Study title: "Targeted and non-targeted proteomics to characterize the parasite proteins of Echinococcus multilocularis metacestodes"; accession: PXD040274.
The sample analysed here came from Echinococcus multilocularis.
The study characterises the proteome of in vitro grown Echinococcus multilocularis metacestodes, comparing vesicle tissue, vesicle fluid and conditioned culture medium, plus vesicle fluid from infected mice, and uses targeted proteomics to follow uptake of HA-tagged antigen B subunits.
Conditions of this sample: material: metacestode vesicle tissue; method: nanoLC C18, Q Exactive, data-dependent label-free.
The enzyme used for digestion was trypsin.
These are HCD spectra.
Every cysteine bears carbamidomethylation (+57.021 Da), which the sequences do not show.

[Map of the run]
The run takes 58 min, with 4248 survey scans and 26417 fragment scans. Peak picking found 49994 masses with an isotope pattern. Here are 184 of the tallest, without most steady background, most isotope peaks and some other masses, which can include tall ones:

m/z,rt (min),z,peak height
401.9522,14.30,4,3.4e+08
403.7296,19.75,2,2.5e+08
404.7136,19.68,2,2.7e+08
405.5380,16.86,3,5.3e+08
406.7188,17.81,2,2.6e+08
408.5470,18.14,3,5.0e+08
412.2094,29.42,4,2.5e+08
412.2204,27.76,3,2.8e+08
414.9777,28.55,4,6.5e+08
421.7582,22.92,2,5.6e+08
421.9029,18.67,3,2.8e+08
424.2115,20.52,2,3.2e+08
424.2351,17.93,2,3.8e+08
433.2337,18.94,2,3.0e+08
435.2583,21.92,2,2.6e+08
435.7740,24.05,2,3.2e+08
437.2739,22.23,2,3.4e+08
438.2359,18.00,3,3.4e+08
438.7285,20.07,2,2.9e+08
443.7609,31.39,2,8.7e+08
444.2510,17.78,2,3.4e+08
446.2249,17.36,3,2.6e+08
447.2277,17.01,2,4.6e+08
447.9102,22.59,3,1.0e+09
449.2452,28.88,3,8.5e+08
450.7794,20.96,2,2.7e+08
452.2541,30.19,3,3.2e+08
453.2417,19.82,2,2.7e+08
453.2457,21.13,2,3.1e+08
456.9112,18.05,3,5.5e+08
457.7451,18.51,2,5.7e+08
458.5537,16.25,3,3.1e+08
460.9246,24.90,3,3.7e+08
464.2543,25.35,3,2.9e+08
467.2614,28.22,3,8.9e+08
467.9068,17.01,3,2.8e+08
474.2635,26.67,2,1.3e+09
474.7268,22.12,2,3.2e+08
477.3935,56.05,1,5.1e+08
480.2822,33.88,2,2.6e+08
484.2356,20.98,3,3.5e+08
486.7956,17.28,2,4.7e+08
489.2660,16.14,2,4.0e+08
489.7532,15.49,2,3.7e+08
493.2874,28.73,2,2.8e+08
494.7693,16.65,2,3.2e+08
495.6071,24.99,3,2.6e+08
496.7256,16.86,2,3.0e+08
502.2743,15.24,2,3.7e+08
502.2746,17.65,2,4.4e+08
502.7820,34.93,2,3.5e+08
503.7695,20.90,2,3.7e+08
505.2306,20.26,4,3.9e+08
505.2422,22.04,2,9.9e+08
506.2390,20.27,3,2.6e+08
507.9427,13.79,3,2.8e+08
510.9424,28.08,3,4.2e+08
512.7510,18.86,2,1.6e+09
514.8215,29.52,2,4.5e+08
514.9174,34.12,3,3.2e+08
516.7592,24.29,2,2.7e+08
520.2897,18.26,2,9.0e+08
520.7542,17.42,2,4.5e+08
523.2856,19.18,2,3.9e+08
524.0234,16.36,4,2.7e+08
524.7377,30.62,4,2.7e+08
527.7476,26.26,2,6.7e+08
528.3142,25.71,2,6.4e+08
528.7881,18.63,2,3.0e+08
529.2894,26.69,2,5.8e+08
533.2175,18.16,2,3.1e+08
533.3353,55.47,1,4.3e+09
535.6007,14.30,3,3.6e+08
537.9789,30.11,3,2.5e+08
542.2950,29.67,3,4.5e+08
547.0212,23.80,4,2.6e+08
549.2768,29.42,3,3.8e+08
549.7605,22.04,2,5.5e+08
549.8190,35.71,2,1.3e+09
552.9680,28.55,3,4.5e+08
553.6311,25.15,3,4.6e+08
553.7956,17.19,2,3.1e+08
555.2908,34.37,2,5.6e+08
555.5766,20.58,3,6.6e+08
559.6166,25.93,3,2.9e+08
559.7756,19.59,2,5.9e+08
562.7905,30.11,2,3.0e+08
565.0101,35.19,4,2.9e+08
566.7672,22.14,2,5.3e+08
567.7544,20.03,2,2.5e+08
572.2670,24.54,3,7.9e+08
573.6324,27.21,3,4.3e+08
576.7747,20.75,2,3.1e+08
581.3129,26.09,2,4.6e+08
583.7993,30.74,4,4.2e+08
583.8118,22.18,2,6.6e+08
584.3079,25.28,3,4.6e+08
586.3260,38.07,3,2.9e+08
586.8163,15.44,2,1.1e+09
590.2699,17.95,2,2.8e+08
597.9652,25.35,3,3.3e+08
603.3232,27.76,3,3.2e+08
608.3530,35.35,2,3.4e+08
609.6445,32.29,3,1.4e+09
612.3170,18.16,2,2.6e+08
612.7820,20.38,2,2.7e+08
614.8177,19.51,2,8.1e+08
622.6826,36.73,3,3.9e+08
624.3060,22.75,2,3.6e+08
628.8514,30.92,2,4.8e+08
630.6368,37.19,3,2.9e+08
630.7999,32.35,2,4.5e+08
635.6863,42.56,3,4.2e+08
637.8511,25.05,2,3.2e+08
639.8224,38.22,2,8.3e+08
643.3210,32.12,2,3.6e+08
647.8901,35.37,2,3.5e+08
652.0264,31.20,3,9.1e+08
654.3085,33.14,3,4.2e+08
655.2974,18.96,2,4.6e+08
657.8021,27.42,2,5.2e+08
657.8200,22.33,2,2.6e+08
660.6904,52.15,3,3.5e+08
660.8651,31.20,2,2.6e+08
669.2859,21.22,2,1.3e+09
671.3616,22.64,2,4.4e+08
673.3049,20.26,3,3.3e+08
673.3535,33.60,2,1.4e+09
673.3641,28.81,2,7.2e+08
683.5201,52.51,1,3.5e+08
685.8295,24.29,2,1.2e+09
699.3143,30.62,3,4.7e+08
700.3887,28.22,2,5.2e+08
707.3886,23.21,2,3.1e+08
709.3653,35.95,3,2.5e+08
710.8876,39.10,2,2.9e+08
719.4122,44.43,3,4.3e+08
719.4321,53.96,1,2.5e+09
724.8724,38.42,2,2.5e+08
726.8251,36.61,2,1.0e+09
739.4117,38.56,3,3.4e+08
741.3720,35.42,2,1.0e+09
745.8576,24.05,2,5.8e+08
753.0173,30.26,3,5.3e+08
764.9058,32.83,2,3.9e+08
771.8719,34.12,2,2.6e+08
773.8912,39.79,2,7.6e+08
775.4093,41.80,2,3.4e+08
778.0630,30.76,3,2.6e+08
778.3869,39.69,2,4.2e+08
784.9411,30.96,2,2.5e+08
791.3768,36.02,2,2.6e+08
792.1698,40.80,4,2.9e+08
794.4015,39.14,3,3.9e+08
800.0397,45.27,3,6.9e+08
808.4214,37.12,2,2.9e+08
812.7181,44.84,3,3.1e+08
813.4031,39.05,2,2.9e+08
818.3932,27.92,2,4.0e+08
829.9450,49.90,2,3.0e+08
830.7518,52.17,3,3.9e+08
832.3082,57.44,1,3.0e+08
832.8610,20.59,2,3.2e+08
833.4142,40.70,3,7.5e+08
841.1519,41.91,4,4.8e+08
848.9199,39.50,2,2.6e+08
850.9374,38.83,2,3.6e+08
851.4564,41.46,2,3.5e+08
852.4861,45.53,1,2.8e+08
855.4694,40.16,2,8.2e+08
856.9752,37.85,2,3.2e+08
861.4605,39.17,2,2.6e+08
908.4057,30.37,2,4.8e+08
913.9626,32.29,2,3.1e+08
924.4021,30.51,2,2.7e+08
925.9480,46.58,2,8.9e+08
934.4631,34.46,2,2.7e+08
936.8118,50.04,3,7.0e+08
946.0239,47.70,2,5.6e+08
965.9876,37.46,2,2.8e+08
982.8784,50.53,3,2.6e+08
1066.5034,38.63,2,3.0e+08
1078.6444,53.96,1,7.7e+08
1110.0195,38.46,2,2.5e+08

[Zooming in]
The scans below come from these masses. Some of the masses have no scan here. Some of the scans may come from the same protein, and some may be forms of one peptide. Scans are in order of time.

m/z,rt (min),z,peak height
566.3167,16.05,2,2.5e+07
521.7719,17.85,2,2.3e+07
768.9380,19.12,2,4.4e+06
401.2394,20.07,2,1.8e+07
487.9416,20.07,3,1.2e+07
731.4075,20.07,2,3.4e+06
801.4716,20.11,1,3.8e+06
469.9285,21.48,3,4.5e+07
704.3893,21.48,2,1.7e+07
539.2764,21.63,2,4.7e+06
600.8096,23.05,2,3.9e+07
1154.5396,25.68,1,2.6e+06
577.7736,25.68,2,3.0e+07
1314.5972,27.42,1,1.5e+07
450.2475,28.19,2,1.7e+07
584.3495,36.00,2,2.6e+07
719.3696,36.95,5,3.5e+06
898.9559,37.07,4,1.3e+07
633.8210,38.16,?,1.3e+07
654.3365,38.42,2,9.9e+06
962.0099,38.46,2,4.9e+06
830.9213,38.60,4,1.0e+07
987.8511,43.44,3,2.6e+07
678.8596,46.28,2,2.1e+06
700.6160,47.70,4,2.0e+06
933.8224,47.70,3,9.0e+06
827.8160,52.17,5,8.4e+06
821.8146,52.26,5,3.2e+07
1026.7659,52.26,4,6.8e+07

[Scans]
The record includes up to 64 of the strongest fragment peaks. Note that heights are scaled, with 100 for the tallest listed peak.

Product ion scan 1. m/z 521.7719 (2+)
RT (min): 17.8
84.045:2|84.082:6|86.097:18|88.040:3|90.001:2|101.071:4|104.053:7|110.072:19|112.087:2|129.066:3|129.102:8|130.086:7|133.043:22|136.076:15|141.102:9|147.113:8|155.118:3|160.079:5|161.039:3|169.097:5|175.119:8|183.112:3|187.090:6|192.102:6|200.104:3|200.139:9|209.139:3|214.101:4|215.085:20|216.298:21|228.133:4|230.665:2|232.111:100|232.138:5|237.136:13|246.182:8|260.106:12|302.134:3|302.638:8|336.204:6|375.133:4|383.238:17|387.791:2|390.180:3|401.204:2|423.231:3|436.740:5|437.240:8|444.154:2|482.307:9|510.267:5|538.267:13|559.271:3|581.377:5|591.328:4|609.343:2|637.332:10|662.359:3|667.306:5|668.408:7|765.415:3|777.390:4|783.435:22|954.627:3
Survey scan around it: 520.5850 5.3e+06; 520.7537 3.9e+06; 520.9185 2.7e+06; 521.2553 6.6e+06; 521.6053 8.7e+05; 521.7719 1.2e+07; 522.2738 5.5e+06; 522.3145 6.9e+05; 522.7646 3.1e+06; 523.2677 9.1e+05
ID: CVDSVVHVK
Confidence in the match: 99%
Source protein: Adenylyl cyclase-associated protein (EmuJ_000897100, A0A068YG57)
Peak annotations:
- 84.082: imm K-NH3
- 88.040: imm D
- 110.072: imm H
- 129.102: y1-H2O
- 130.086: y1-NH3
- 133.043: a1
- 147.113: y1
- 209.139: int. VH-CO
- 232.111: a2
- 237.136: int. VH
- 246.182: y2
- 260.106: b2
- 302.134: int. VDS
- 336.204: int. VVH
- 375.133: b3
- 383.238: y3
- 390.180: b7-H2O 2+
- 401.204: int. VDSV
- 444.154: b4-H2O
- 482.307: y4
- 581.377: y5
- 668.408: y6
- 783.435: y7

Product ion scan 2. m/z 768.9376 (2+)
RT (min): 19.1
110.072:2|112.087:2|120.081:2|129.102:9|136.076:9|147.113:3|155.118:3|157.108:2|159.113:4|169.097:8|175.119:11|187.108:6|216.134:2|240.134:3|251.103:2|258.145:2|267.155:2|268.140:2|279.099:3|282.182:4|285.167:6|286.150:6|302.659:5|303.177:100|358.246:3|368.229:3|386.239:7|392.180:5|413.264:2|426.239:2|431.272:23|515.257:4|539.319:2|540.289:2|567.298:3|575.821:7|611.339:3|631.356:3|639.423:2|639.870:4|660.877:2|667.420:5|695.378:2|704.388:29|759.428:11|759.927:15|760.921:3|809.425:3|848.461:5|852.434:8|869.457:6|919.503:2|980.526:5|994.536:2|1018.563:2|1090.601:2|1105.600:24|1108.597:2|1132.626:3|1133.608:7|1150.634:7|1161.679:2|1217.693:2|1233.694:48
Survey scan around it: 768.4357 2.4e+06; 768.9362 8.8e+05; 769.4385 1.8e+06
ID: KSVAPAIPTRPDQR as its M+1 isotope
Confidence in the match: 99%
Source protein: Adenylyl cyclase-associated protein (EmuJ_000897100, A0A068YG57)
Peak annotations:
- 112.087: imm R-NH3
- 157.108: y1-H2O
- 159.113: int. SV-CO
- 169.097: int. AP
- 175.119: y1
- 187.108: int. SV
- 216.134: b2
- 240.134: int. APA
- 258.145: int. SVA
- 282.182: int. PAI
- 285.167: y2-H2O
- 286.150: y2-NH3
- 303.177: y2
- 358.246: a4
- 368.229: b4-H2O
- 386.239: b4
- 515.257: y4
- 575.821: y10 2+
- 611.339: y11 2+
- 660.877: y12 2+
- 667.420: b7
- 695.378: y13-H2O 2+
- 704.388: y13 2+
- 759.428: parent-H2O 2+
- 759.927: parent-NH3 2+
- 852.434: y7-NH3
- 869.457: y7
- 1132.626: y10-H2O
- 1133.608: y10-NH3
- 1150.634: y10
- 1233.694: b12

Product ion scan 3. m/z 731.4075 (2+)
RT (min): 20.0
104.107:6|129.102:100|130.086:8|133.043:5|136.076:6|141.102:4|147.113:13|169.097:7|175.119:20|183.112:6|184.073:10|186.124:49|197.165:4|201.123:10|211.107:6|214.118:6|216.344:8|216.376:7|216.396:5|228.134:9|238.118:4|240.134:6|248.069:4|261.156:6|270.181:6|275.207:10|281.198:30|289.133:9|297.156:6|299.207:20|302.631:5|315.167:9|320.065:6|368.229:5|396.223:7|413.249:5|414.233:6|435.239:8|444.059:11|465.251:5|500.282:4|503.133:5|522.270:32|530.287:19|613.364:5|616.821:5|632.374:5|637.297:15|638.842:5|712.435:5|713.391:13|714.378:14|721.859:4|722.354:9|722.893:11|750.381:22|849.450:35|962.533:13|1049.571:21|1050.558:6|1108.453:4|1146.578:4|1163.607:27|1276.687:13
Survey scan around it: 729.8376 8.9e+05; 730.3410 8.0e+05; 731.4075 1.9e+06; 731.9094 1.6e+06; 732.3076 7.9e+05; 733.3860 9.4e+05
ID: GKLNSIVLDSCKK
Confidence in the match: 99%
Source protein: Adenylyl cyclase-associated protein (EmuJ_000897100, A0A068YG57)
Peak annotations:
- 129.102: y1-H2O
- 130.086: y1-NH3
- 133.043: imm C(cam)
- 147.113: y1
- 169.097: b2-NH3
- 183.112: int. SI-H2O
- 186.124: b2
- 201.123: int. SI
- 228.134: int. LN
- 248.069: int. SC
- 275.207: y2
- 281.198: b3-H2O
- 289.133: int. CK
- 297.156: int. LNS-H2O
- 299.207: b3
- 315.167: int. LNS
- 396.223: b4-NH3
- 413.249: b4
- 414.233: int. NSIV
- 435.239: y3
- 500.282: b5
- 522.270: y4
- 613.364: b6
- 637.297: y5
- 712.435: b7
- 722.893: parent-NH3 2+
- 750.381: y6
- 849.450: y7
- 962.533: y8
- 1049.571: y9
- 1146.578: y10-NH3
- 1163.607: y10
- 1276.687: y11

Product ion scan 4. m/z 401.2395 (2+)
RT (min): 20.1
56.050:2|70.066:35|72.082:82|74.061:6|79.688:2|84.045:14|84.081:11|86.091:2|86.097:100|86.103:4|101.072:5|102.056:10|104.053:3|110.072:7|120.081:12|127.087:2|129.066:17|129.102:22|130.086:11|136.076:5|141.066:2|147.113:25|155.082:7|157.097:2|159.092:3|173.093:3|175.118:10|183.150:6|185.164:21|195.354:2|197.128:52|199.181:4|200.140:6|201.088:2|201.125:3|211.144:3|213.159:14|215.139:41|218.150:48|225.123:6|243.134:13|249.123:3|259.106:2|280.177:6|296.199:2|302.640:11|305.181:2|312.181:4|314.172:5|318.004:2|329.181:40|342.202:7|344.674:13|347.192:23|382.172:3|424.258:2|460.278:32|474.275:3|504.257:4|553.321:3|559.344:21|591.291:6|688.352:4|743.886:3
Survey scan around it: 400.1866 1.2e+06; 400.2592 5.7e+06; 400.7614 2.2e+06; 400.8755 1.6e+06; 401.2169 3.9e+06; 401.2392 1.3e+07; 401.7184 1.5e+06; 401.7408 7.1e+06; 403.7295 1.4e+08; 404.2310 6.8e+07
ID: EIVIEAK
Confidence in the match: 99%
Source protein: Adenylyl cyclase-associated protein (EmuJ_000897100, A0A068YG57)
Peak annotations:
- 72.082: imm V
- 84.045: imm E-H2O
- 84.081: imm K-NH3
- 86.097: imm L/I
- 102.056: a1
- 129.102: y1-H2O
- 130.086: y1-NH3
- 147.113: y1
- 173.093: int. EA-CO
- 185.164: int. IV-CO
- 200.140: y2-H2O
- 201.088: int. EA
- 201.125: y2-NH3
- 213.159: int. IV
- 215.139: a2
- 218.150: y2
- 225.123: b2-H2O
- 243.134: b2
- 280.177: y5 2+
- 314.172: int. IEA
- 329.181: y3-H2O
- 342.202: b3
- 347.192: y3
- 460.278: y4
- 559.344: y5

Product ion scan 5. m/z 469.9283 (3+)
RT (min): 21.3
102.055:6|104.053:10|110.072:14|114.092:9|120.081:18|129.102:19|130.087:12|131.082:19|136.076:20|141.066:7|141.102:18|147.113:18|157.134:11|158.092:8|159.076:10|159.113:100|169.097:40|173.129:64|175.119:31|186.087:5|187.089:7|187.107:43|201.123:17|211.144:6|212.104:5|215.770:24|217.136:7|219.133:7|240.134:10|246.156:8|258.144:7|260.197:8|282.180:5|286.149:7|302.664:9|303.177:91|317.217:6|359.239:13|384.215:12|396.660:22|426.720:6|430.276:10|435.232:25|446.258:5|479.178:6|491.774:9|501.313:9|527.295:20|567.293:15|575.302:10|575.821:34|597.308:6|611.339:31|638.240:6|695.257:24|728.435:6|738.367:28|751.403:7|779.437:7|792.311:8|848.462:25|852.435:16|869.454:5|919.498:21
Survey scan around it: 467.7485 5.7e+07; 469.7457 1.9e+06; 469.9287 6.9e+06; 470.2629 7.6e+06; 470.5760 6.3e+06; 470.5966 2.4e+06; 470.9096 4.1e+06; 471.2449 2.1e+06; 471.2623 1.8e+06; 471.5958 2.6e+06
ID: SVAPAIPTRPDQR
Confidence in the match: 99%
Source protein: Adenylyl cyclase-associated protein (EmuJ_000897100, A0A068YG57)
Peak annotations:
- 158.092: y1-NH3
- 159.113: a2
- 169.097: b2-H2O
- 175.119: y1
- 187.107: b2
- 211.144: int. IP
- 240.134: b3-H2O
- 258.144: b3
- 282.180: int. PAI
- 286.149: y2-NH3
- 303.177: y2
- 384.215: y10 3+
- 426.720: y7-NH3 2+
- 435.232: y7 2+
- 491.774: y8 2+
- 527.295: y9 2+
- 575.821: y10 2+
- 611.339: y11 2+
- 852.435: y7-NH3
- 869.454: y7
Probably mixed in: ANTEHELNAALAR, charge 3, m/z 470.58; its peaks: b2 186.087, y2 246.156, y3 359.239, y4 430.276, y5 501.313, y7 728.435

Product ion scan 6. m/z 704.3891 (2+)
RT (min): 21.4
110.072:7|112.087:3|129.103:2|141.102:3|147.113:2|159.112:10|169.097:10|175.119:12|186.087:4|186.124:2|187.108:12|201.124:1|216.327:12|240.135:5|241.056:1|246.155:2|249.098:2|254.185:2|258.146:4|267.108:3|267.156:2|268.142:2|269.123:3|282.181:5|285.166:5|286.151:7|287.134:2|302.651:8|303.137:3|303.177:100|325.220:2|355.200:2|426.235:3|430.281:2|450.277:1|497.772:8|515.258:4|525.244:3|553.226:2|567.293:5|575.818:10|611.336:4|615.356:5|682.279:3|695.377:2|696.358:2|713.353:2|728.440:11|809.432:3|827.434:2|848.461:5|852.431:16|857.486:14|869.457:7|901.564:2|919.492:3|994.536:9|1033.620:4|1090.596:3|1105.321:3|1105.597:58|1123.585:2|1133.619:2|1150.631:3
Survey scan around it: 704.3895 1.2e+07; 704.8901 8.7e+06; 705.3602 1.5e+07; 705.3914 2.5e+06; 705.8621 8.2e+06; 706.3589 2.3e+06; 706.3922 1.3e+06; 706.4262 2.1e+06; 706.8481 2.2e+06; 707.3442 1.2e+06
Same neutral mass as scan 5, at another charge and at about the same time. Recurring here: scan 5's b2, b3, y1, y2, y7, y10 2+ and y11 2+.
ID: SVAPAIPTRPDQR
Confidence in the match: 99%
Source protein: Adenylyl cyclase-associated protein (EmuJ_000897100, A0A068YG57)
Peak annotations:
- 112.087: imm R-NH3
- 159.112: a2
- 169.097: b2-H2O
- 175.119: y1
- 187.108: b2
- 240.135: b3-H2O
- 258.146: b3
- 282.181: int. PAI
- 285.166: y2-H2O
- 286.151: y2-NH3
- 303.177: y2
- 355.200: b4
- 426.235: b5
- 515.258: y4
- 575.818: y10 2+
- 611.336: y11 2+
- 695.377: parent-H2O 2+
- 852.431: y7-NH3
- 869.457: y7
- 1105.597: b11
- 1133.619: y10-NH3
- 1150.631: y10
Probably mixed in: ANTEHELNAALAR, charge 2, m/z 705.36; its peaks: b2 186.087, y2 246.155, b3 287.134, y6 615.356, b6 682.279, y7 728.440, y8 857.486, y9 994.536, y10 1123.585

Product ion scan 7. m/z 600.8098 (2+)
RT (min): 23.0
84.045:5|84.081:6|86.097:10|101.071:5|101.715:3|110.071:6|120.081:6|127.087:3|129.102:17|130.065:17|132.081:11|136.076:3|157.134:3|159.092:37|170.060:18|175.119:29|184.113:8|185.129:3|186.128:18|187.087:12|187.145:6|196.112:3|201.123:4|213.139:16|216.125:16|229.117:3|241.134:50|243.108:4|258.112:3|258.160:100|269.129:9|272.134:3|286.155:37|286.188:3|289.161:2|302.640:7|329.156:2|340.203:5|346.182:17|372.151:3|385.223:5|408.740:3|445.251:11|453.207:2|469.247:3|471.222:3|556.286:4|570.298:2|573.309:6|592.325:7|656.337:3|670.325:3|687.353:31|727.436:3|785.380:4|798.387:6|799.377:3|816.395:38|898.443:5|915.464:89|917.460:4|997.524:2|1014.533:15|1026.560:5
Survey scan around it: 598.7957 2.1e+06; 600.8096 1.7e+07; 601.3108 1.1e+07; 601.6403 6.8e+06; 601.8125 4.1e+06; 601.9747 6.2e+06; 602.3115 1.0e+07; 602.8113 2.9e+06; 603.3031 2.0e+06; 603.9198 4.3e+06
ID: WVVENQVGNR
Confidence in the match: 99%
Source protein: Adenylyl cyclase-associated protein (EmuJ_000897100, A0A068YG57)
Peak annotations:
- 84.045: imm E-H2O
- 101.071: imm Q
- 159.092: imm W
- 175.119: y1
- 201.123: int. VE-CO
- 229.117: int. VE
- 243.108: int. NQ
- 258.160: a2
- 272.134: y2-NH3
- 286.155: b2
- 289.161: y2
- 329.156: y3-NH3
- 346.182: y3
- 372.151: int. ENQ
- 385.223: b3
- 445.251: y4
- 471.222: int. VENQ
- 556.286: y5-NH3
- 573.309: y5
- 670.325: y6-NH3
- 687.353: y6
- 798.387: y7-H2O
- 816.395: y7
- 898.443: y8-NH3
- 915.464: y8
- 1014.533: y9

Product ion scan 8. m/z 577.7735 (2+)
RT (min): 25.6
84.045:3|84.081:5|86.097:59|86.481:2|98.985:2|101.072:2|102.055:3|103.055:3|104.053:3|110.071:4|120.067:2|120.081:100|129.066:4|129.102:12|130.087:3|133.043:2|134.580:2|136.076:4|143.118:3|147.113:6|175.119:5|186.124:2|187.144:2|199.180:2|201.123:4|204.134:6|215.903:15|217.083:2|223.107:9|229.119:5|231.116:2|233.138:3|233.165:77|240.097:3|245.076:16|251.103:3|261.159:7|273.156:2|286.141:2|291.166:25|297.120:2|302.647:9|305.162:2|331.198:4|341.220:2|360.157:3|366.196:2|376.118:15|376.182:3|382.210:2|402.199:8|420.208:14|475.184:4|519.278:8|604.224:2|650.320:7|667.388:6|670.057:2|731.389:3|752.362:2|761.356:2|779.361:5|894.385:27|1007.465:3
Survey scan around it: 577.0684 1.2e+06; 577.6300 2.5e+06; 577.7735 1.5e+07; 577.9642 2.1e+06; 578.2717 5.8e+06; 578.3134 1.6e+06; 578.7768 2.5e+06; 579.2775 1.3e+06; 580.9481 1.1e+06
ID: FIDEMVESGK
Confidence in the match: 99%
Source protein: Adenylyl cyclase-associated protein (EmuJ_000897100, A0A068YG57)
Peak annotations:
- 84.045: imm E-H2O
- 84.081: imm K-NH3
- 86.097: imm L/I
- 102.055: imm E
- 104.053: imm M
- 120.081: imm F
- 129.102: y1-H2O
- 130.087: y1-NH3
- 147.113: y1
- 186.124: y2-H2O
- 201.123: int. ID-CO
- 204.134: y2
- 217.083: int. ES
- 229.119: int. ID
- 231.116: int. MV
- 233.165: a2
- 245.076: int. DE
- 261.159: b2
- 273.156: y3-H2O
- 291.166: y3
- 360.157: int. EMV
- 376.118: int. DEM
- 376.182: b3
- 402.199: y4-H2O
- 420.208: y4
- 475.184: int. DEMV
- 519.278: y5
- 650.320: y6
- 761.356: y7-H2O
- 779.361: y7
- 894.385: y8
- 1007.465: y9

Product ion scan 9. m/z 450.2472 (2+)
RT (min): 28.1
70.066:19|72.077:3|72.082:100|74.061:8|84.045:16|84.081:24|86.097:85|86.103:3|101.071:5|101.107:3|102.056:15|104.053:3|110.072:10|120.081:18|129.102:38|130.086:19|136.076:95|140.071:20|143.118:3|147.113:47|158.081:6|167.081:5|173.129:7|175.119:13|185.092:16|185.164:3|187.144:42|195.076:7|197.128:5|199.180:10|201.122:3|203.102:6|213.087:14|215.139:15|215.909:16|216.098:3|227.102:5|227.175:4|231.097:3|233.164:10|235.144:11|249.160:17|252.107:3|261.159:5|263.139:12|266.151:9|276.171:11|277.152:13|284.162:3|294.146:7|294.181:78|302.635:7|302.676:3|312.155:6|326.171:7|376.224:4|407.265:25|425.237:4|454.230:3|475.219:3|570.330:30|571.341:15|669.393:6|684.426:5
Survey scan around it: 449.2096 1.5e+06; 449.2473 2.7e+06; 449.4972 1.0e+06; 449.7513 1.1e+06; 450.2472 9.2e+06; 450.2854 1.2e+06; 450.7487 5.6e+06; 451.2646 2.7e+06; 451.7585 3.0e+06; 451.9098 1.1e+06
ID: ETVYIFK
Confidence in the match: 99%
Source protein: Adenylyl cyclase-associated protein (EmuJ_000897100, A0A068YG57)
Peak annotations:
- 72.082: imm V
- 74.061: imm T
- 84.045: imm E-H2O
- 84.081: imm K-NH3
- 86.097: imm L/I
- 101.107: imm K
- 102.056: a1
- 120.081: imm F
- 129.102: y1-H2O
- 130.086: y1-NH3
- 136.076: imm Y
- 147.113: y1
- 173.129: int. TV-CO
- 201.122: int. TV
- 203.102: a2
- 213.087: b2-H2O
- 231.097: b2
- 233.164: int. IF-CO
- 235.144: int. VY-CO
- 261.159: int. IF
- 263.139: int. VY
- 276.171: y2-H2O
- 277.152: y2-NH3
- 294.181: y2
- 312.155: b3-H2O
- 376.224: int. VYI
- 407.265: y3
- 475.219: b4-H2O
- 570.330: y4
- 669.393: y5

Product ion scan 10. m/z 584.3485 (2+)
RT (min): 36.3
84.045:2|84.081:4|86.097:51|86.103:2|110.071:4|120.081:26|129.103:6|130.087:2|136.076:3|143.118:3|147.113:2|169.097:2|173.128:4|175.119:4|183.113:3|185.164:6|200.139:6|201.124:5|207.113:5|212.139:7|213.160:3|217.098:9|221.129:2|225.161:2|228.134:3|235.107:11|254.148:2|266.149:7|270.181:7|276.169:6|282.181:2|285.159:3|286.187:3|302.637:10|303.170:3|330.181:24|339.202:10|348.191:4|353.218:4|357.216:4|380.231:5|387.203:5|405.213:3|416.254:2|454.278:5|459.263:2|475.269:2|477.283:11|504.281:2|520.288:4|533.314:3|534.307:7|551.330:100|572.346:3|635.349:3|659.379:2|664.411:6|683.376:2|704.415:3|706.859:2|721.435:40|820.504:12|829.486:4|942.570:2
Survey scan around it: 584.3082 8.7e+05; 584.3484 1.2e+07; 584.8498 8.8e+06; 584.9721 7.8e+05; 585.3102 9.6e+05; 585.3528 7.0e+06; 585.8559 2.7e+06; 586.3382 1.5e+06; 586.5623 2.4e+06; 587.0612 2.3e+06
ID: not identified

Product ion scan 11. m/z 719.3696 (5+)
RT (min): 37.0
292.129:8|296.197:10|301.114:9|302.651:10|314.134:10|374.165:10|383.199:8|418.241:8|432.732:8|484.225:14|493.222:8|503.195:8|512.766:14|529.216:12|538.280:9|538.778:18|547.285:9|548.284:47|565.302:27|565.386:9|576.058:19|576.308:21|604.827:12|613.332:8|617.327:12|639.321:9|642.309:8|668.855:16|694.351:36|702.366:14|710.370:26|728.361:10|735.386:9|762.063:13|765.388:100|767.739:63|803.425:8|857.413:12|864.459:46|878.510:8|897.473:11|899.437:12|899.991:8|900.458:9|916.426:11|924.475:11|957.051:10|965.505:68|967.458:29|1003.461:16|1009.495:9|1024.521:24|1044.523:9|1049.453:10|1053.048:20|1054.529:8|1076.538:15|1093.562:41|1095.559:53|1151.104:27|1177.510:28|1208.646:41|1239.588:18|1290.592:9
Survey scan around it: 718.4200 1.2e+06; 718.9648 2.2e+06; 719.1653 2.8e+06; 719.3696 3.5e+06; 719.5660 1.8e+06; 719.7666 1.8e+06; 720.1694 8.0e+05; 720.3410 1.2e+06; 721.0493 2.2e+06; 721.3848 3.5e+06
ID: SSSGMAKPTDSQLPVVLRPCSDAIQTVAEFKDR as its M+2 isotope
Confidence in the match: 90%
Source protein: Adenylyl cyclase-associated protein (EmuJ_000897100, A0A068YG57)
Peak annotations:
- 296.197: int. PVV
- 301.114: b4-H2O
- 314.134: int. PTD
- 383.199: y6 2+
- 418.241: y3
- 432.732: y7 2+
- 503.195: b6-H2O
- 538.280: y9-H2O 2+
- 538.778: y9-NH3 2+
- 547.285: y9 2+
- 548.284: y4-NH3
- 565.302: y4
- 642.309: int. PTDSQL
- 694.351: y5
- 702.366: y18 3+
- 735.386: y19 3+
- 765.388: y6
- 767.739: y20 3+
- 864.459: y7
- 965.505: y8
- 1009.495: b29 3+
- 1044.523: y18-NH3 2+
- 1049.453: b11
- 1053.048: y18 2+
- 1076.538: y9-NH3
- 1093.562: y9
- 1151.104: y20 2+
- 1177.510: b12
- 1290.592: b13

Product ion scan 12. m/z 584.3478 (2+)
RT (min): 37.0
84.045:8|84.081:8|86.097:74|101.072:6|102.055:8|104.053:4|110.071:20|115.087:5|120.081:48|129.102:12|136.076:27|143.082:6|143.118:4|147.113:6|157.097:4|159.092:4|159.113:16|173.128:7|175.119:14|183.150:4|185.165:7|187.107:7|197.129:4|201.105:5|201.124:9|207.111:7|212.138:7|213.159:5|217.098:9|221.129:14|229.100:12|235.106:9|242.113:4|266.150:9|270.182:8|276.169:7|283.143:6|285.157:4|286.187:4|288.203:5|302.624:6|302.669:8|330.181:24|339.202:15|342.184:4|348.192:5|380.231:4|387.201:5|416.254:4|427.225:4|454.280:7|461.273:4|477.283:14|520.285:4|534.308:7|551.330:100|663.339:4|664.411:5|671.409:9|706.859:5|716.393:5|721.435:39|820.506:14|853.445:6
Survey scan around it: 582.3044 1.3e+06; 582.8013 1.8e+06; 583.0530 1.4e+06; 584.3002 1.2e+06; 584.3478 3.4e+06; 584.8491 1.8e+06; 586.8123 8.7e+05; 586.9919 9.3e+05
ID: IAYIKQYIR
Confidence in the match: 25%
Source protein: Innexin (inx, A0A087W1G9), if the peptide is right
Peak annotations:
- 84.045: imm Q-NH3
- 84.081: imm K-NH3
- 86.097: imm L/I
- 101.072: imm Q
- 136.076: imm Y
- 175.119: y1
- 286.187: b5-H2O 2+
- 288.203: y2
- 330.181: b3-H2O
- 348.192: b3
- 461.273: b4
- 820.506: y6

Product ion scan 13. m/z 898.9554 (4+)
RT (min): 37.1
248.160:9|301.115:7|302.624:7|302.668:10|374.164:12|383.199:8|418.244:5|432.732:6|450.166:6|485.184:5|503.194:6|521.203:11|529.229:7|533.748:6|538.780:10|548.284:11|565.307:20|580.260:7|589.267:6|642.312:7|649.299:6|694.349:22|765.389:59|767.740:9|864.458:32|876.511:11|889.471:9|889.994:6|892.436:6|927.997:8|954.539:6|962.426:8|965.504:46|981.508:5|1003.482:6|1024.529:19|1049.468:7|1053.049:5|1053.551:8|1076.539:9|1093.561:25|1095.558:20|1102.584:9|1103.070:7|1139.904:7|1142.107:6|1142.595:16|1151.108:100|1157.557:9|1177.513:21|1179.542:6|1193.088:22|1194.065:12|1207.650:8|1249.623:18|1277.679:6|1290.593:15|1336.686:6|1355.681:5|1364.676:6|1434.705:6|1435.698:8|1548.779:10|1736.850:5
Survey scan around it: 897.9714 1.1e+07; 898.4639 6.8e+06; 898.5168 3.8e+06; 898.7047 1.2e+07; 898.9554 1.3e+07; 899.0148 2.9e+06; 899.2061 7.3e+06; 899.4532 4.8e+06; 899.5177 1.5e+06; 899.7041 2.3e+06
ID: SSSGMAKPTDSQLPVVLRPCSDAIQTVAEFKDR as its M+2 isotope
Confidence in the match: 99%
Source protein: Adenylyl cyclase-associated protein (EmuJ_000897100, A0A068YG57)
Peak annotations:
- 301.115: b4-H2O
- 383.199: y6 2+
- 418.244: y3
- 432.732: y7 2+
- 450.166: b5
- 503.194: b6-H2O
- 521.203: b6
- 529.229: int. PTDSQ
- 538.780: y9-NH3 2+
- 548.284: y4-NH3
- 565.307: y4
- 580.260: b12-H2O 2+
- 589.267: b12 2+
- 642.312: int. PTDSQL
- 649.299: b7
- 694.349: y5
- 765.389: y6
- 767.740: y20 3+
- 864.458: y7
- 927.997: b18 2+
- 962.426: b10
- 965.504: y8
- 981.508: y26 3+
- 1049.468: b11
- 1053.049: y18 2+
- 1053.551: y18 2+ 13C
- 1076.539: y9-NH3
- 1093.561: y9
- 1102.584: y19 2+
- 1142.107: y20-H2O 2+
- 1142.595: y20-NH3 2+
- 1151.108: y20 2+
- 1157.557: b22 2+
- 1177.513: b12
- 1193.088: b23 2+
- 1207.650: y21 2+
- 1249.623: b24 2+
- 1277.679: y11
- 1290.593: b13
- 1355.681: b26-NH3 2+
- 1736.850: y15

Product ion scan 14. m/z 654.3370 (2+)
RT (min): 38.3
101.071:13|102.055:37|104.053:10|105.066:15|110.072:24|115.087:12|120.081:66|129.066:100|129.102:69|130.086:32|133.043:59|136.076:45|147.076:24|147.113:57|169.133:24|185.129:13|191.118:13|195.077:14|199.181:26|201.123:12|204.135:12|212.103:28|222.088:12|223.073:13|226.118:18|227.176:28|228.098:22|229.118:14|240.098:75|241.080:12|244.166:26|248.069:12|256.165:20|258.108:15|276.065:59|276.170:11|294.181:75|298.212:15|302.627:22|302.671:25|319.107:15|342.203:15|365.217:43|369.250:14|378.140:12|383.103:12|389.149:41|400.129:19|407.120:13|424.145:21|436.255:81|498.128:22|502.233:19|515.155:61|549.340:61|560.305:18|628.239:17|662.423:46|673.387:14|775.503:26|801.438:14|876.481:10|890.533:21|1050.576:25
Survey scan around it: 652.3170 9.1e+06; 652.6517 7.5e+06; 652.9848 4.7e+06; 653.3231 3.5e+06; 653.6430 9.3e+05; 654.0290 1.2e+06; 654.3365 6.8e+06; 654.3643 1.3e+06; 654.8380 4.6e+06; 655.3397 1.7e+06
ID: EQCDLLIAAFK
Confidence in the match: 99%
Source protein: Adenylyl cyclase-associated protein (EmuJ_000897100, A0A068YG57)
Peak annotations:
- 101.071: imm Q
- 102.055: a1
- 120.081: imm F
- 129.102: y1-H2O
- 130.086: y1-NH3
- 133.043: imm C(cam)
- 147.113: y1
- 185.129: int. IA
- 199.181: int. LL-CO
- 201.123: int. DL-CO
- 227.176: int. LL
- 229.118: int. DL
- 240.098: b2-H2O
- 241.080: b2-NH3
- 248.069: int. CD-CO
- 256.165: int. IAA
- 258.108: b2
- 276.065: int. CD
- 276.170: y2-H2O
- 294.181: y2
- 298.212: int. LIA
- 342.203: int. DLL
- 365.217: y3
- 369.250: int. LIAA
- 389.149: int. CDL
- 400.129: b3-H2O
- 436.255: y4
- 502.233: int. CDLL
- 515.155: b4-H2O
- 549.340: y5
- 628.239: b5-H2O
- 662.423: y6
- 775.503: y7
- 890.533: y8

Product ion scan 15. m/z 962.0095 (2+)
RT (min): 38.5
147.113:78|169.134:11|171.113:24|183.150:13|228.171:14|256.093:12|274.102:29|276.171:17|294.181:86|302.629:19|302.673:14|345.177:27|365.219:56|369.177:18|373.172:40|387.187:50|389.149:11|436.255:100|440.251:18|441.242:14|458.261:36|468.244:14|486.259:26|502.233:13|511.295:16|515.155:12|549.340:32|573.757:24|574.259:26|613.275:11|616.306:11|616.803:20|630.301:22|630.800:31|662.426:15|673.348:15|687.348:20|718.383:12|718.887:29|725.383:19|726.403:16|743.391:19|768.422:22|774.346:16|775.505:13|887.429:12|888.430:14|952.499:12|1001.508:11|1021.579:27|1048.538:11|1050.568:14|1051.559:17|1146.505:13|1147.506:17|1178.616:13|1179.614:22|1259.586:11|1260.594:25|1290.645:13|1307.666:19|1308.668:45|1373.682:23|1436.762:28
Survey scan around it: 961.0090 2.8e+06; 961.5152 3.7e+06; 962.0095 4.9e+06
ID: IGTDVKEQCDLLIAAFK as its M+2 isotope
Confidence in the match: 99%
Source protein: Adenylyl cyclase-associated protein (EmuJ_000897100, A0A068YG57)
Peak annotations:
- 147.113: y1
- 171.113: b2
- 228.171: int. VK
- 256.093: int. GTD-H2O
- 274.102: int. GTD
- 276.171: y2-H2O
- 294.181: y2
- 365.219: y3
- 369.177: b4-H2O
- 373.172: int. GTDV
- 387.187: b4
- 389.149: int. CDL
- 436.255: y4
- 458.261: a5
- 468.244: b5-H2O
- 486.259: b5
- 502.233: int. CDLL
- 549.340: y5
- 573.757: b10 2+
- 574.259: b10 2+ 13C
- 630.301: b11 2+
- 630.800: b11 2+ 13C
- 662.426: y6
- 718.383: y12 2+
- 718.887: y12 2+ 13C
- 725.383: b7-H2O
- 743.391: b7
- 775.505: y7
- 952.499: parent-NH3 2+
- 1050.568: y9
- 1146.505: b10
- 1147.506: b10 13C
- 1178.616: y10
- 1179.614: y10 13C
- 1259.586: b11
- 1260.594: b11 13C
- 1290.645: y11-NH3
- 1307.666: y11
- 1308.668: y11 13C

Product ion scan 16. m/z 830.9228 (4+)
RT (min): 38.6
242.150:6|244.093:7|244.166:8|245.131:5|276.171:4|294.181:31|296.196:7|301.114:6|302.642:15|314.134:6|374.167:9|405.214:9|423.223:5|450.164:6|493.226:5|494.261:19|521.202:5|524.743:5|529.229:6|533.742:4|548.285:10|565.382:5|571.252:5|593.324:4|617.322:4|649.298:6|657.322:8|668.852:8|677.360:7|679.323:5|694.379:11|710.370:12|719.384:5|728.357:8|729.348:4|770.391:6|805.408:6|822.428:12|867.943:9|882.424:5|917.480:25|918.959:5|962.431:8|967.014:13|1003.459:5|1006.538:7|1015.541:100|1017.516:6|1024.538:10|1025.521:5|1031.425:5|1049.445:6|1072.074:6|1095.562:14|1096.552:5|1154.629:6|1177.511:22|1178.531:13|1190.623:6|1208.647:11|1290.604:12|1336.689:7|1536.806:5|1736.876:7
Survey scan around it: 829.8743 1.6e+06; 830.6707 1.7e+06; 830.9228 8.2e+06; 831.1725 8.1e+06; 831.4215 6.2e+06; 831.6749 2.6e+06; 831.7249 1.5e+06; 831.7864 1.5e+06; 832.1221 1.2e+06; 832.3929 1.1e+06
ID: SSSGMAKPTDSQLPVVLRPCSDAIQTVAEFK as its M+1 isotope
Confidence in the match: 99%
Source protein: Adenylyl cyclase-associated protein (EmuJ_000897100, A0A068YG57)
Peak annotations:
- 242.150: int. QL
- 244.093: b3-H2O
- 276.171: y2-H2O
- 294.181: y2
- 296.196: int. PVV
- 301.114: b4-H2O
- 314.134: int. PTD
- 405.214: y3-H2O
- 423.223: y3
- 450.164: b5
- 494.261: y4
- 521.202: b6
- 565.382: int. PVVLR
- 593.324: y5
- 649.298: b7
- 677.360: y18 3+
- 694.379: y6
- 805.408: y7-NH3
- 822.428: y7
- 867.943: y15 2+
- 917.480: y16 2+
- 962.431: b10
- 967.014: y17 2+
- 1006.538: y9
- 1015.541: y18 2+
- 1049.445: b11
- 1072.074: y19 2+
- 1177.511: b12
- 1190.623: y11-H2O
- 1290.604: b13

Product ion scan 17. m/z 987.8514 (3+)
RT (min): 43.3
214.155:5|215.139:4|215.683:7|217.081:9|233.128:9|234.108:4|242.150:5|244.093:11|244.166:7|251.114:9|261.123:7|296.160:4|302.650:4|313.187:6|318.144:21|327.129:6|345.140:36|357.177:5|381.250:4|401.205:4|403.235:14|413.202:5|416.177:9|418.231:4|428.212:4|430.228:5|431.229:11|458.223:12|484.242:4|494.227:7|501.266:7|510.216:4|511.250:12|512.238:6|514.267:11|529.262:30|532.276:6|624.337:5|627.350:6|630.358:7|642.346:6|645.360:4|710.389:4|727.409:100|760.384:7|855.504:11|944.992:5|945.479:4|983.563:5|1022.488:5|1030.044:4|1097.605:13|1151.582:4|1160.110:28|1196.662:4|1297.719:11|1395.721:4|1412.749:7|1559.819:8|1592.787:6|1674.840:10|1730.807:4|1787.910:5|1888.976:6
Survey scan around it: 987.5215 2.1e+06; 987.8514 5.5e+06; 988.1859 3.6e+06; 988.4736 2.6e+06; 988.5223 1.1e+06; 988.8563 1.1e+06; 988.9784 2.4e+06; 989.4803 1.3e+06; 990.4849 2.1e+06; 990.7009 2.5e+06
ID: TDQIAIPYGITIDFDTVNQKPPSASLR as its M+1 isotope
Confidence in the match: 99%
Source protein: Glycine--tRNA ligase (EmuJ_000976400, A0A068YIR2)
Peak annotations:
- 214.155: int. QI-CO
- 215.139: int. IT
- 217.081: b2
- 233.128: int. PY-CO
- 242.150: int. QI
- 244.093: int. DQ
- 261.123: int. PY
- 313.187: int. QIA
- 318.144: int. PYG
- 327.129: b3-H2O
- 345.140: b3
- 357.177: int. DQI
- 428.212: int. DQIA
- 430.228: a4
- 431.229: int. IPYG
- 458.223: b4
- 501.266: a5
- 511.250: b5-H2O
- 512.238: b5-NH3
- 529.262: b5
- 532.276: int. PYGIT
- 624.337: b6-H2O
- 630.358: y6
- 642.346: b6
- 645.360: int. PYGITI
- 710.389: y7-NH3
- 727.409: y7
- 855.504: y8
- 944.992: y17 2+
- 983.563: y9
- 1030.044: y19 2+
- 1097.605: y10
- 1151.582: y21-NH3 2+
- 1160.110: y21 2+
- 1297.719: y12
- 1395.721: y13-NH3
- 1412.749: y13
- 1559.819: y14
- 1674.840: y15
- 1888.976: y17

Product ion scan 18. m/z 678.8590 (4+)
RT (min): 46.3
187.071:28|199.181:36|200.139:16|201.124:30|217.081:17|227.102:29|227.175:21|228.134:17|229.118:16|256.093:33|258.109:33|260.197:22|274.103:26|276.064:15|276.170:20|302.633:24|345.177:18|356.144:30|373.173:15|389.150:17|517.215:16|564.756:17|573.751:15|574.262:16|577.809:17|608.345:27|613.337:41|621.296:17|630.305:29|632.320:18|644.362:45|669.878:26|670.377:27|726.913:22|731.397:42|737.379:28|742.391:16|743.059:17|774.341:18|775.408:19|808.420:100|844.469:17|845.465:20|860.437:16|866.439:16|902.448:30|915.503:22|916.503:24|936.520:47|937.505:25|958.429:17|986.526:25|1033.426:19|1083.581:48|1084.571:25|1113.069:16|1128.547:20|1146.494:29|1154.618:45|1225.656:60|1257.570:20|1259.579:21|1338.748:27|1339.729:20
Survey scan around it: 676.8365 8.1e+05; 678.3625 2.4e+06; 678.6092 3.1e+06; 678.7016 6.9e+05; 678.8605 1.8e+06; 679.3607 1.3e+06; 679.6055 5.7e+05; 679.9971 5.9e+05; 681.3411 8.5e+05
ID: IGTDVKEQCDLLIAAFKAESNFIK as its M+2 isotope
Confidence in the match: 99%
Source protein: Adenylyl cyclase-associated protein (EmuJ_000897100, A0A068YG57)
Peak annotations:
- 199.181: int. LL-CO
- 200.139: int. KA
- 201.124: int. DL-CO
- 217.081: int. TD
- 227.175: int. LL
- 229.118: int. DL
- 256.093: int. GTD-H2O
- 258.109: int. EQ
- 260.197: y2
- 274.103: int. GTD
- 276.064: int. CD
- 276.170: int. FK
- 373.173: int. GTDV
- 389.150: int. CDL
- 564.756: b10-H2O 2+
- 573.751: b10 2+
- 577.809: y10 2+
- 608.345: y5
- 613.337: y11 2+
- 621.296: b11-H2O 2+
- 630.305: b11 2+
- 669.878: y12 2+
- 670.377: y12 2+ 13C
- 737.379: y6
- 742.391: y19 3+
- 775.408: y20 3+
- 808.420: y7
- 866.439: y23 3+
- 936.520: y8
- 1083.581: y9
- 1113.069: y19 2+
- 1146.494: b10
- 1154.618: y10
- 1225.656: y11
- 1259.579: b11
- 1338.748: y12

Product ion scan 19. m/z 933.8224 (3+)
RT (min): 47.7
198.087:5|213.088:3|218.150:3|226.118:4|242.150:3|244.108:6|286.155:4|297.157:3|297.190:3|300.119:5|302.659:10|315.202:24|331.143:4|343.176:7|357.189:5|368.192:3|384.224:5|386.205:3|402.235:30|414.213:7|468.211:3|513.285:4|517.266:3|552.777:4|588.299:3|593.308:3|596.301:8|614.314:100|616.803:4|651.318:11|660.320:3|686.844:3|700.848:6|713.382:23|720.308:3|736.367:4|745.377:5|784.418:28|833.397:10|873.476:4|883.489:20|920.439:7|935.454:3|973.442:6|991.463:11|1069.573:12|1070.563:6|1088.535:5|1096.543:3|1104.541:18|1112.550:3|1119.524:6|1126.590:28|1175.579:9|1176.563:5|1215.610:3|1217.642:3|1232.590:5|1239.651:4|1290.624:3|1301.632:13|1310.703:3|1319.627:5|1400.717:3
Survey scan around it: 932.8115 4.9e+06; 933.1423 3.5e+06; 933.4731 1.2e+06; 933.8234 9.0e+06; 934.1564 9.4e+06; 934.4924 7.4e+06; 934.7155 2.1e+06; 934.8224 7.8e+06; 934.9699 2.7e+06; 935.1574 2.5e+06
ID: SAYFNHLSAIAGSVAALGWVAVPDSPAK
Confidence in the match: 99%
Source protein: Adenylyl cyclase-associated protein (EmuJ_000897100, A0A068YG57)
Peak annotations:
- 213.088: int. PD
- 218.150: y2
- 242.150: int. IAG
- 244.108: int. GW
- 286.155: int. WV
- 297.190: y3-H2O
- 300.119: int. PDS
- 315.202: y3
- 343.176: int. GWV
- 357.189: y7 2+
- 384.224: y4-H2O
- 402.235: y4
- 414.213: int. GWVA
- 468.211: int. PDSPA
- 517.266: y5
- 552.777: b10 2+
- 588.299: b11 2+
- 596.301: y6-H2O
- 614.314: y6
- 616.803: b12 2+
- 651.318: b13-H2O 2+
- 660.320: b13 2+
- 700.848: b14-H2O 2+
- 713.382: y7
- 720.308: b6
- 736.367: b15-H2O 2+
- 745.377: b15 2+
- 784.418: y8
- 833.397: b7
- 883.489: y9
- 920.439: b8
- 973.442: b9-H2O
- 991.463: b9
- 1069.573: y10
- 1104.541: b10
- 1126.590: y11
- 1175.579: b11
- 1232.590: b12
- 1239.651: y12
- 1301.632: b13-H2O
- 1310.703: y13
- 1319.627: b13
- 1400.717: b14-H2O

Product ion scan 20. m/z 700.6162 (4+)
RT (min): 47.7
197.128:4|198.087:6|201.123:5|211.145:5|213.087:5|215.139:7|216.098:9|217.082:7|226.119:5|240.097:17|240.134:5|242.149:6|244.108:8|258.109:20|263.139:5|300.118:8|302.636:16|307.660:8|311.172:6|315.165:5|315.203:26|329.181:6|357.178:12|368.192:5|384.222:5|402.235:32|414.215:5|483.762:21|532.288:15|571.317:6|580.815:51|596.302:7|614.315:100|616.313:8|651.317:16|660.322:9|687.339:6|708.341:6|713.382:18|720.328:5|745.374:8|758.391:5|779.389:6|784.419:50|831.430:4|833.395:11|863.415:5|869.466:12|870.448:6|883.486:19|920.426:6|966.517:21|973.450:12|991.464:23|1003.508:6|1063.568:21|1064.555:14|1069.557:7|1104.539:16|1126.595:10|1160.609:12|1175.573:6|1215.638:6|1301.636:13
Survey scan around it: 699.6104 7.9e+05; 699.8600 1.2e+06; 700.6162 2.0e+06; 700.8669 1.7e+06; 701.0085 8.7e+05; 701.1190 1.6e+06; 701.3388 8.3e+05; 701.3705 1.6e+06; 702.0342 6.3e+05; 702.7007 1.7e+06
Same neutral mass as scan 19, at another charge and at about the same time. Recurring here: that scan's y3, y4, y6, y7, y8, y9, y10 and y11.
ID: SAYFNHLSAIAGSVAALGWVAVPDSPAK
Confidence in the match: 99%
Source protein: Adenylyl cyclase-associated protein (EmuJ_000897100, A0A068YG57)
Peak annotations:
- 197.128: int. VP
- 198.087: int. AGS-H2O
- 201.123: y2-NH3
- 213.087: int. PD
- 216.098: int. AGS
- 242.149: int. IAG
- 244.108: int. GW
- 300.118: int. PDS
- 307.660: y6 2+
- 315.165: int. AGSV
- 315.203: y3
- 329.181: int. IAGS
- 384.222: y4-H2O
- 402.235: y4
- 414.215: int. GWVA
- 596.302: y6-H2O
- 614.315: y6
- 651.317: b13-H2O 2+
- 660.322: b13 2+
- 713.382: y7
- 745.374: b15 2+
- 784.419: y8
- 833.395: b7
- 883.486: y9
- 920.426: b8
- 973.450: b9-H2O
- 991.464: b9
- 1069.557: y10
- 1104.539: b10
- 1126.595: y11
- 1175.573: b11
- 1301.636: b13-H2O

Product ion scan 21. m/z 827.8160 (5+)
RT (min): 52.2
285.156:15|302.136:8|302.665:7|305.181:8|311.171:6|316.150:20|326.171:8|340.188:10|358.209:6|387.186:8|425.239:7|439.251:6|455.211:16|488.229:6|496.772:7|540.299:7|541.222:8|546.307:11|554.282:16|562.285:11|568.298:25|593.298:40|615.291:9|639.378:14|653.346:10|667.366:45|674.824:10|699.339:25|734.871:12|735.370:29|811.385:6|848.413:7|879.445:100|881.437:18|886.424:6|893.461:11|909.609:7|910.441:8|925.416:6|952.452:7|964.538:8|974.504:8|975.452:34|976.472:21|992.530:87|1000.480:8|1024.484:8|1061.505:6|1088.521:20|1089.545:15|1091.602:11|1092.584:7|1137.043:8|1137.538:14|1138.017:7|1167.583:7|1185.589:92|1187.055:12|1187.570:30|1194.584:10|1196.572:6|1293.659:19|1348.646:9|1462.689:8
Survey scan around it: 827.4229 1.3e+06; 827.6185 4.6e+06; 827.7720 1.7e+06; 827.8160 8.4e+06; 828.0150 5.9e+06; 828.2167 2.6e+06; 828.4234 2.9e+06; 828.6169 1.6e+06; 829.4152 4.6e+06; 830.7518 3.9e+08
ID: VPIEDLPDLVSDLANGIVSW(diox)HDALANYPLFEHQEASK
Confidence in the match: 75%
Source protein: Glycine--tRNA ligase (EmuJ_000976400, A0A068YIR2), if the peptide is right
Peak annotations:
- 285.156: int. NGI
- 302.136: int. VSD
- 305.181: y3
- 316.150: int. SDL
- 326.171: int. DLP
- 340.188: int. PIE
- 358.209: int. PLF
- 387.186: int. SDLA
- 425.239: int. PDLV
- 439.251: b4
- 455.211: int. PIED
- 488.229: y8 2+
- 554.282: b5
- 562.285: y5
- 568.298: int. PIEDL
- 593.298: y10 2+
- 667.366: b6
- 674.824: y11 2+
- 699.339: y6
- 879.445: b8
- 910.441: y24 3+
- 964.538: a9
- 974.504: b9-H2O
- 975.452: y8
- 976.472: y17-H2O 2+
- 992.530: b9
- 1088.521: y9
- 1091.602: b10
- 1138.017: y19 2+
- 1167.583: y10-H2O
- 1185.589: y10
- 1187.570: y20 2+
- 1194.584: y32 3+
- 1293.659: b12
- 1348.646: y11
- 1462.689: y12

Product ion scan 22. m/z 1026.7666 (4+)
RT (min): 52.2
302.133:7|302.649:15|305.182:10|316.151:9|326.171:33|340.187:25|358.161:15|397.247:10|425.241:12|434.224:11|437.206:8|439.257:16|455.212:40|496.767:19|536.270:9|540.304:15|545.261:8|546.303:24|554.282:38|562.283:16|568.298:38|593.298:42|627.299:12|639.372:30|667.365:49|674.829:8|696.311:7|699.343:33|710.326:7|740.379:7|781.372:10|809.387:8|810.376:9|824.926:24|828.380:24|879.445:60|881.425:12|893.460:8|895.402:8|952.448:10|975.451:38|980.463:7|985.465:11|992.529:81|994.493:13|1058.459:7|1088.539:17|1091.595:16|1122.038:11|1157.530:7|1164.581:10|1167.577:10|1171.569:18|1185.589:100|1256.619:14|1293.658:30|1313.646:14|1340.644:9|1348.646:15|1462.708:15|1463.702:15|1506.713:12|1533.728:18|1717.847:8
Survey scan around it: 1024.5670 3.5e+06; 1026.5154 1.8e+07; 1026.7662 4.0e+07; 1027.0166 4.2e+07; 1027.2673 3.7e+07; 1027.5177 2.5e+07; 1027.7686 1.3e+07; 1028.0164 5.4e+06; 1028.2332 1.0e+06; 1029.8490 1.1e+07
ID: VPIEDLPDLVSDLANGIVSWHDALANYPLFEHQEASK as its M+1 isotope
Confidence in the match: 98%
Source protein: Glycine--tRNA ligase (EmuJ_000976400, A0A068YIR2)
Peak annotations:
- 302.133: int. VSD
- 305.182: y3
- 316.151: int. SDL
- 326.171: int. DLP
- 340.187: int. PIE
- 358.161: int. IED
- 425.241: int. PDLV
- 434.224: y4
- 439.257: b4
- 455.212: int. PIED
- 536.270: b5-H2O
- 545.261: y5-NH3
- 554.282: b5
- 562.283: y5
- 568.298: int. PIEDL
- 593.298: y10 2+
- 627.299: int. PDLVSD
- 639.372: a6
- 667.365: b6
- 674.829: y11 2+
- 699.343: y6
- 781.372: y20 3+
- 810.376: y7-H2O
- 828.380: y7
- 879.445: b8
- 975.451: y8
- 985.465: y17 2+
- 992.529: b9
- 1088.539: y9
- 1091.595: b10
- 1122.038: y19 2+
- 1167.577: y10-H2O
- 1171.569: y20 2+
- 1185.589: y10
- 1256.619: y22 2+
- 1293.658: b12
- 1313.646: y23 2+
- 1340.644: y24-NH3 2+
- 1348.646: y11
- 1462.708: y12
- 1463.702: y12 13C
- 1506.713: y27 2+
- 1533.728: y13
- 1717.847: y15

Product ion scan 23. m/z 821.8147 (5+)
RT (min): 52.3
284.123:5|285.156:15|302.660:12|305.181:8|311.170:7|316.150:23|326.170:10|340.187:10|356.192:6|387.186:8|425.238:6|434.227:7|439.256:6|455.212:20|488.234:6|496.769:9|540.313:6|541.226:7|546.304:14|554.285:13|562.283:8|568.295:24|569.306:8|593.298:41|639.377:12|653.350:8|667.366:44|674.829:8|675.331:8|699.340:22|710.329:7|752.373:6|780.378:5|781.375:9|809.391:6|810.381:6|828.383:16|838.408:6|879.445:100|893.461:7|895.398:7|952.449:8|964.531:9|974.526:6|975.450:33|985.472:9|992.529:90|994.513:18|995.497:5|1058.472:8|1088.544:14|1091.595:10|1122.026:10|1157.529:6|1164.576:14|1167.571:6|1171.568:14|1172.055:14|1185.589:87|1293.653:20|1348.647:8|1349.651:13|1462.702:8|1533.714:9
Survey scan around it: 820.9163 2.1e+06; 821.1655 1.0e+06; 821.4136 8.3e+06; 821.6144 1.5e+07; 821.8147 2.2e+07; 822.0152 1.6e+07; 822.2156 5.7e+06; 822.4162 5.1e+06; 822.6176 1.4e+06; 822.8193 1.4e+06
ID: VPIEDLPDLVSDLAN(deam)GIVSWHDALANYPLFEHQEASK as its M+1 isotope
Confidence in the match: 80%
Other candidates: VPIEDLPDLVSDLANGIVSWHDALANYPLFEHQEASK as its M+2 isotope - 10%
A deamidated peptide is hard to tell from a heavier isotope of the unmodified one.
Source protein: Glycine--tRNA ligase (EmuJ_000976400, A0A068YIR2)
Peak annotations under the best match:
- 305.181: y3
- 316.150: int. SDL
- 326.170: int. DLP
- 340.187: int. PIE
- 387.186: int. SDLA
- 425.238: int. PDLV
- 434.227: y4
- 439.256: b4
- 455.212: int. PIED
- 488.234: y8 2+
- 554.285: b5
- 562.283: y5
- 568.295: int. PIEDL
- 593.298: y10 2+
- 667.366: b6
- 674.829: y11 2+
- 675.331: y11 2+ 13C
- 699.340: y6
- 752.373: int. PLFEHQ
- 781.375: y20 3+
- 810.381: y7-H2O
- 828.383: y7
- 879.445: b8
- 964.531: a9
- 974.526: b9-H2O
- 975.450: y8
- 985.472: y17 2+
- 992.529: b9
- 1088.544: y9
- 1091.595: b10
- 1122.026: y19 2+
- 1167.571: y10-H2O
- 1171.568: y20 2+
- 1185.589: y10
- 1293.653: b12
- 1348.647: y11
- 1349.651: y24 2+
- 1462.702: y12
- 1533.714: y13

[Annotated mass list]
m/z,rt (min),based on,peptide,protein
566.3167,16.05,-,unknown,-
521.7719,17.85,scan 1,CVDSVVHVK,Adenylyl cyclase-associated protein (A0A068YG57)
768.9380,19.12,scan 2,KSVAPAIPTRPDQR as its M+1 isotope,Adenylyl cyclase-associated protein (A0A068YG57)
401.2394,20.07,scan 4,EIVIEAK,Adenylyl cyclase-associated protein (A0A068YG57)
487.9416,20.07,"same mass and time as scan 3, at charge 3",GKLNSIVLDSCKK,Adenylyl cyclase-associated protein (A0A068YG57)
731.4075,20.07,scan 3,GKLNSIVLDSCKK,Adenylyl cyclase-associated protein (A0A068YG57)
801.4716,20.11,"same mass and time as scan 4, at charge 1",EIVIEAK,Adenylyl cyclase-associated protein (A0A068YG57)
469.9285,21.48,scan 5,SVAPAIPTRPDQR,Adenylyl cyclase-associated protein (A0A068YG57)
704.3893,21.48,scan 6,SVAPAIPTRPDQR,Adenylyl cyclase-associated protein (A0A068YG57)
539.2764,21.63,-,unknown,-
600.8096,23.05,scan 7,WVVENQVGNR,Adenylyl cyclase-associated protein (A0A068YG57)
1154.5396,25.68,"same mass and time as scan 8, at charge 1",FIDEMVESGK,Adenylyl cyclase-associated protein (A0A068YG57)
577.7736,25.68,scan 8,FIDEMVESGK,Adenylyl cyclase-associated protein (A0A068YG57)
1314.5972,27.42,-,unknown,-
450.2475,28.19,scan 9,ETVYIFK,Adenylyl cyclase-associated protein (A0A068YG57)
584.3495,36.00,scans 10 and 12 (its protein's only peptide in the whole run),IAYIKQYIR (only a guess),"inx, if the peptide is right (rests on one peptide)"
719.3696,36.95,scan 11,SSSGMAKPTDSQLPVVLRPCSDAIQTVAEFKDR as its M+2 isotope,Adenylyl cyclase-associated protein (A0A068YG57)
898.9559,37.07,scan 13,SSSGMAKPTDSQLPVVLRPCSDAIQTVAEFKDR as its M+2 isotope,Adenylyl cyclase-associated protein (A0A068YG57)
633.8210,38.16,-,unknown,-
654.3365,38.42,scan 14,EQCDLLIAAFK,Adenylyl cyclase-associated protein (A0A068YG57)
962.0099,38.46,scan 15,IGTDVKEQCDLLIAAFK as its M+2 isotope,Adenylyl cyclase-associated protein (A0A068YG57)
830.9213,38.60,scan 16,SSSGMAKPTDSQLPVVLRPCSDAIQTVAEFK as its M+1 isotope,Adenylyl cyclase-associated protein (A0A068YG57)
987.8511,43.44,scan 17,TDQIAIPYGITIDFDTVNQKPPSASLR as its M+1 isotope,Glycine--tRNA ligase (A0A068YIR2)
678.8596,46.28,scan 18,IGTDVKEQCDLLIAAFKAESNFIK as its M+2 isotope,Adenylyl cyclase-associated protein (A0A068YG57)
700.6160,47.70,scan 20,SAYFNHLSAIAGSVAALGWVAVPDSPAK,Adenylyl cyclase-associated protein (A0A068YG57)
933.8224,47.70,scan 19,SAYFNHLSAIAGSVAALGWVAVPDSPAK,Adenylyl cyclase-associated protein (A0A068YG57)
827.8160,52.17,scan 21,VPIEDLPDLVSDLANGIVSW(diox)HDALANYPLFEHQEASK (uncertain),"Glycine--tRNA ligase (A0A068YIR2), if the peptide is right"
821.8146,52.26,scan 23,VPIEDLPDLVSDLAN(deam)GIVSWHDALANYPLFEHQEASK as its M+1 isotope (uncertain),Glycine--tRNA ligase (A0A068YIR2)
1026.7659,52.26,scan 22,VPIEDLPDLVSDLANGIVSWHDALANYPLFEHQEASK as its M+1 isotope,Glycine--tRNA ligase (A0A068YIR2)

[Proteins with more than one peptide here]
- Scans 1, 2, 3, 4, 5, 6, 7, 8, 9, 11, 13, 14, 15, 16, 18, 19 and 20: 14 peptides of Adenylyl cyclase-associated protein (EmuJ_000897100, A0A068YG57). These scans cover residues 67-123, 127-164, 280-293, 309-325 and 329-357 of its 470 residues.
- Scans 17, 22 and 23: 2 peptides of Glycine--tRNA ligase (EmuJ_000976400, A0A068YIR2). These scans cover residues 658-684 and 694-730 of its 730 residues. Scan 21 may belong here too.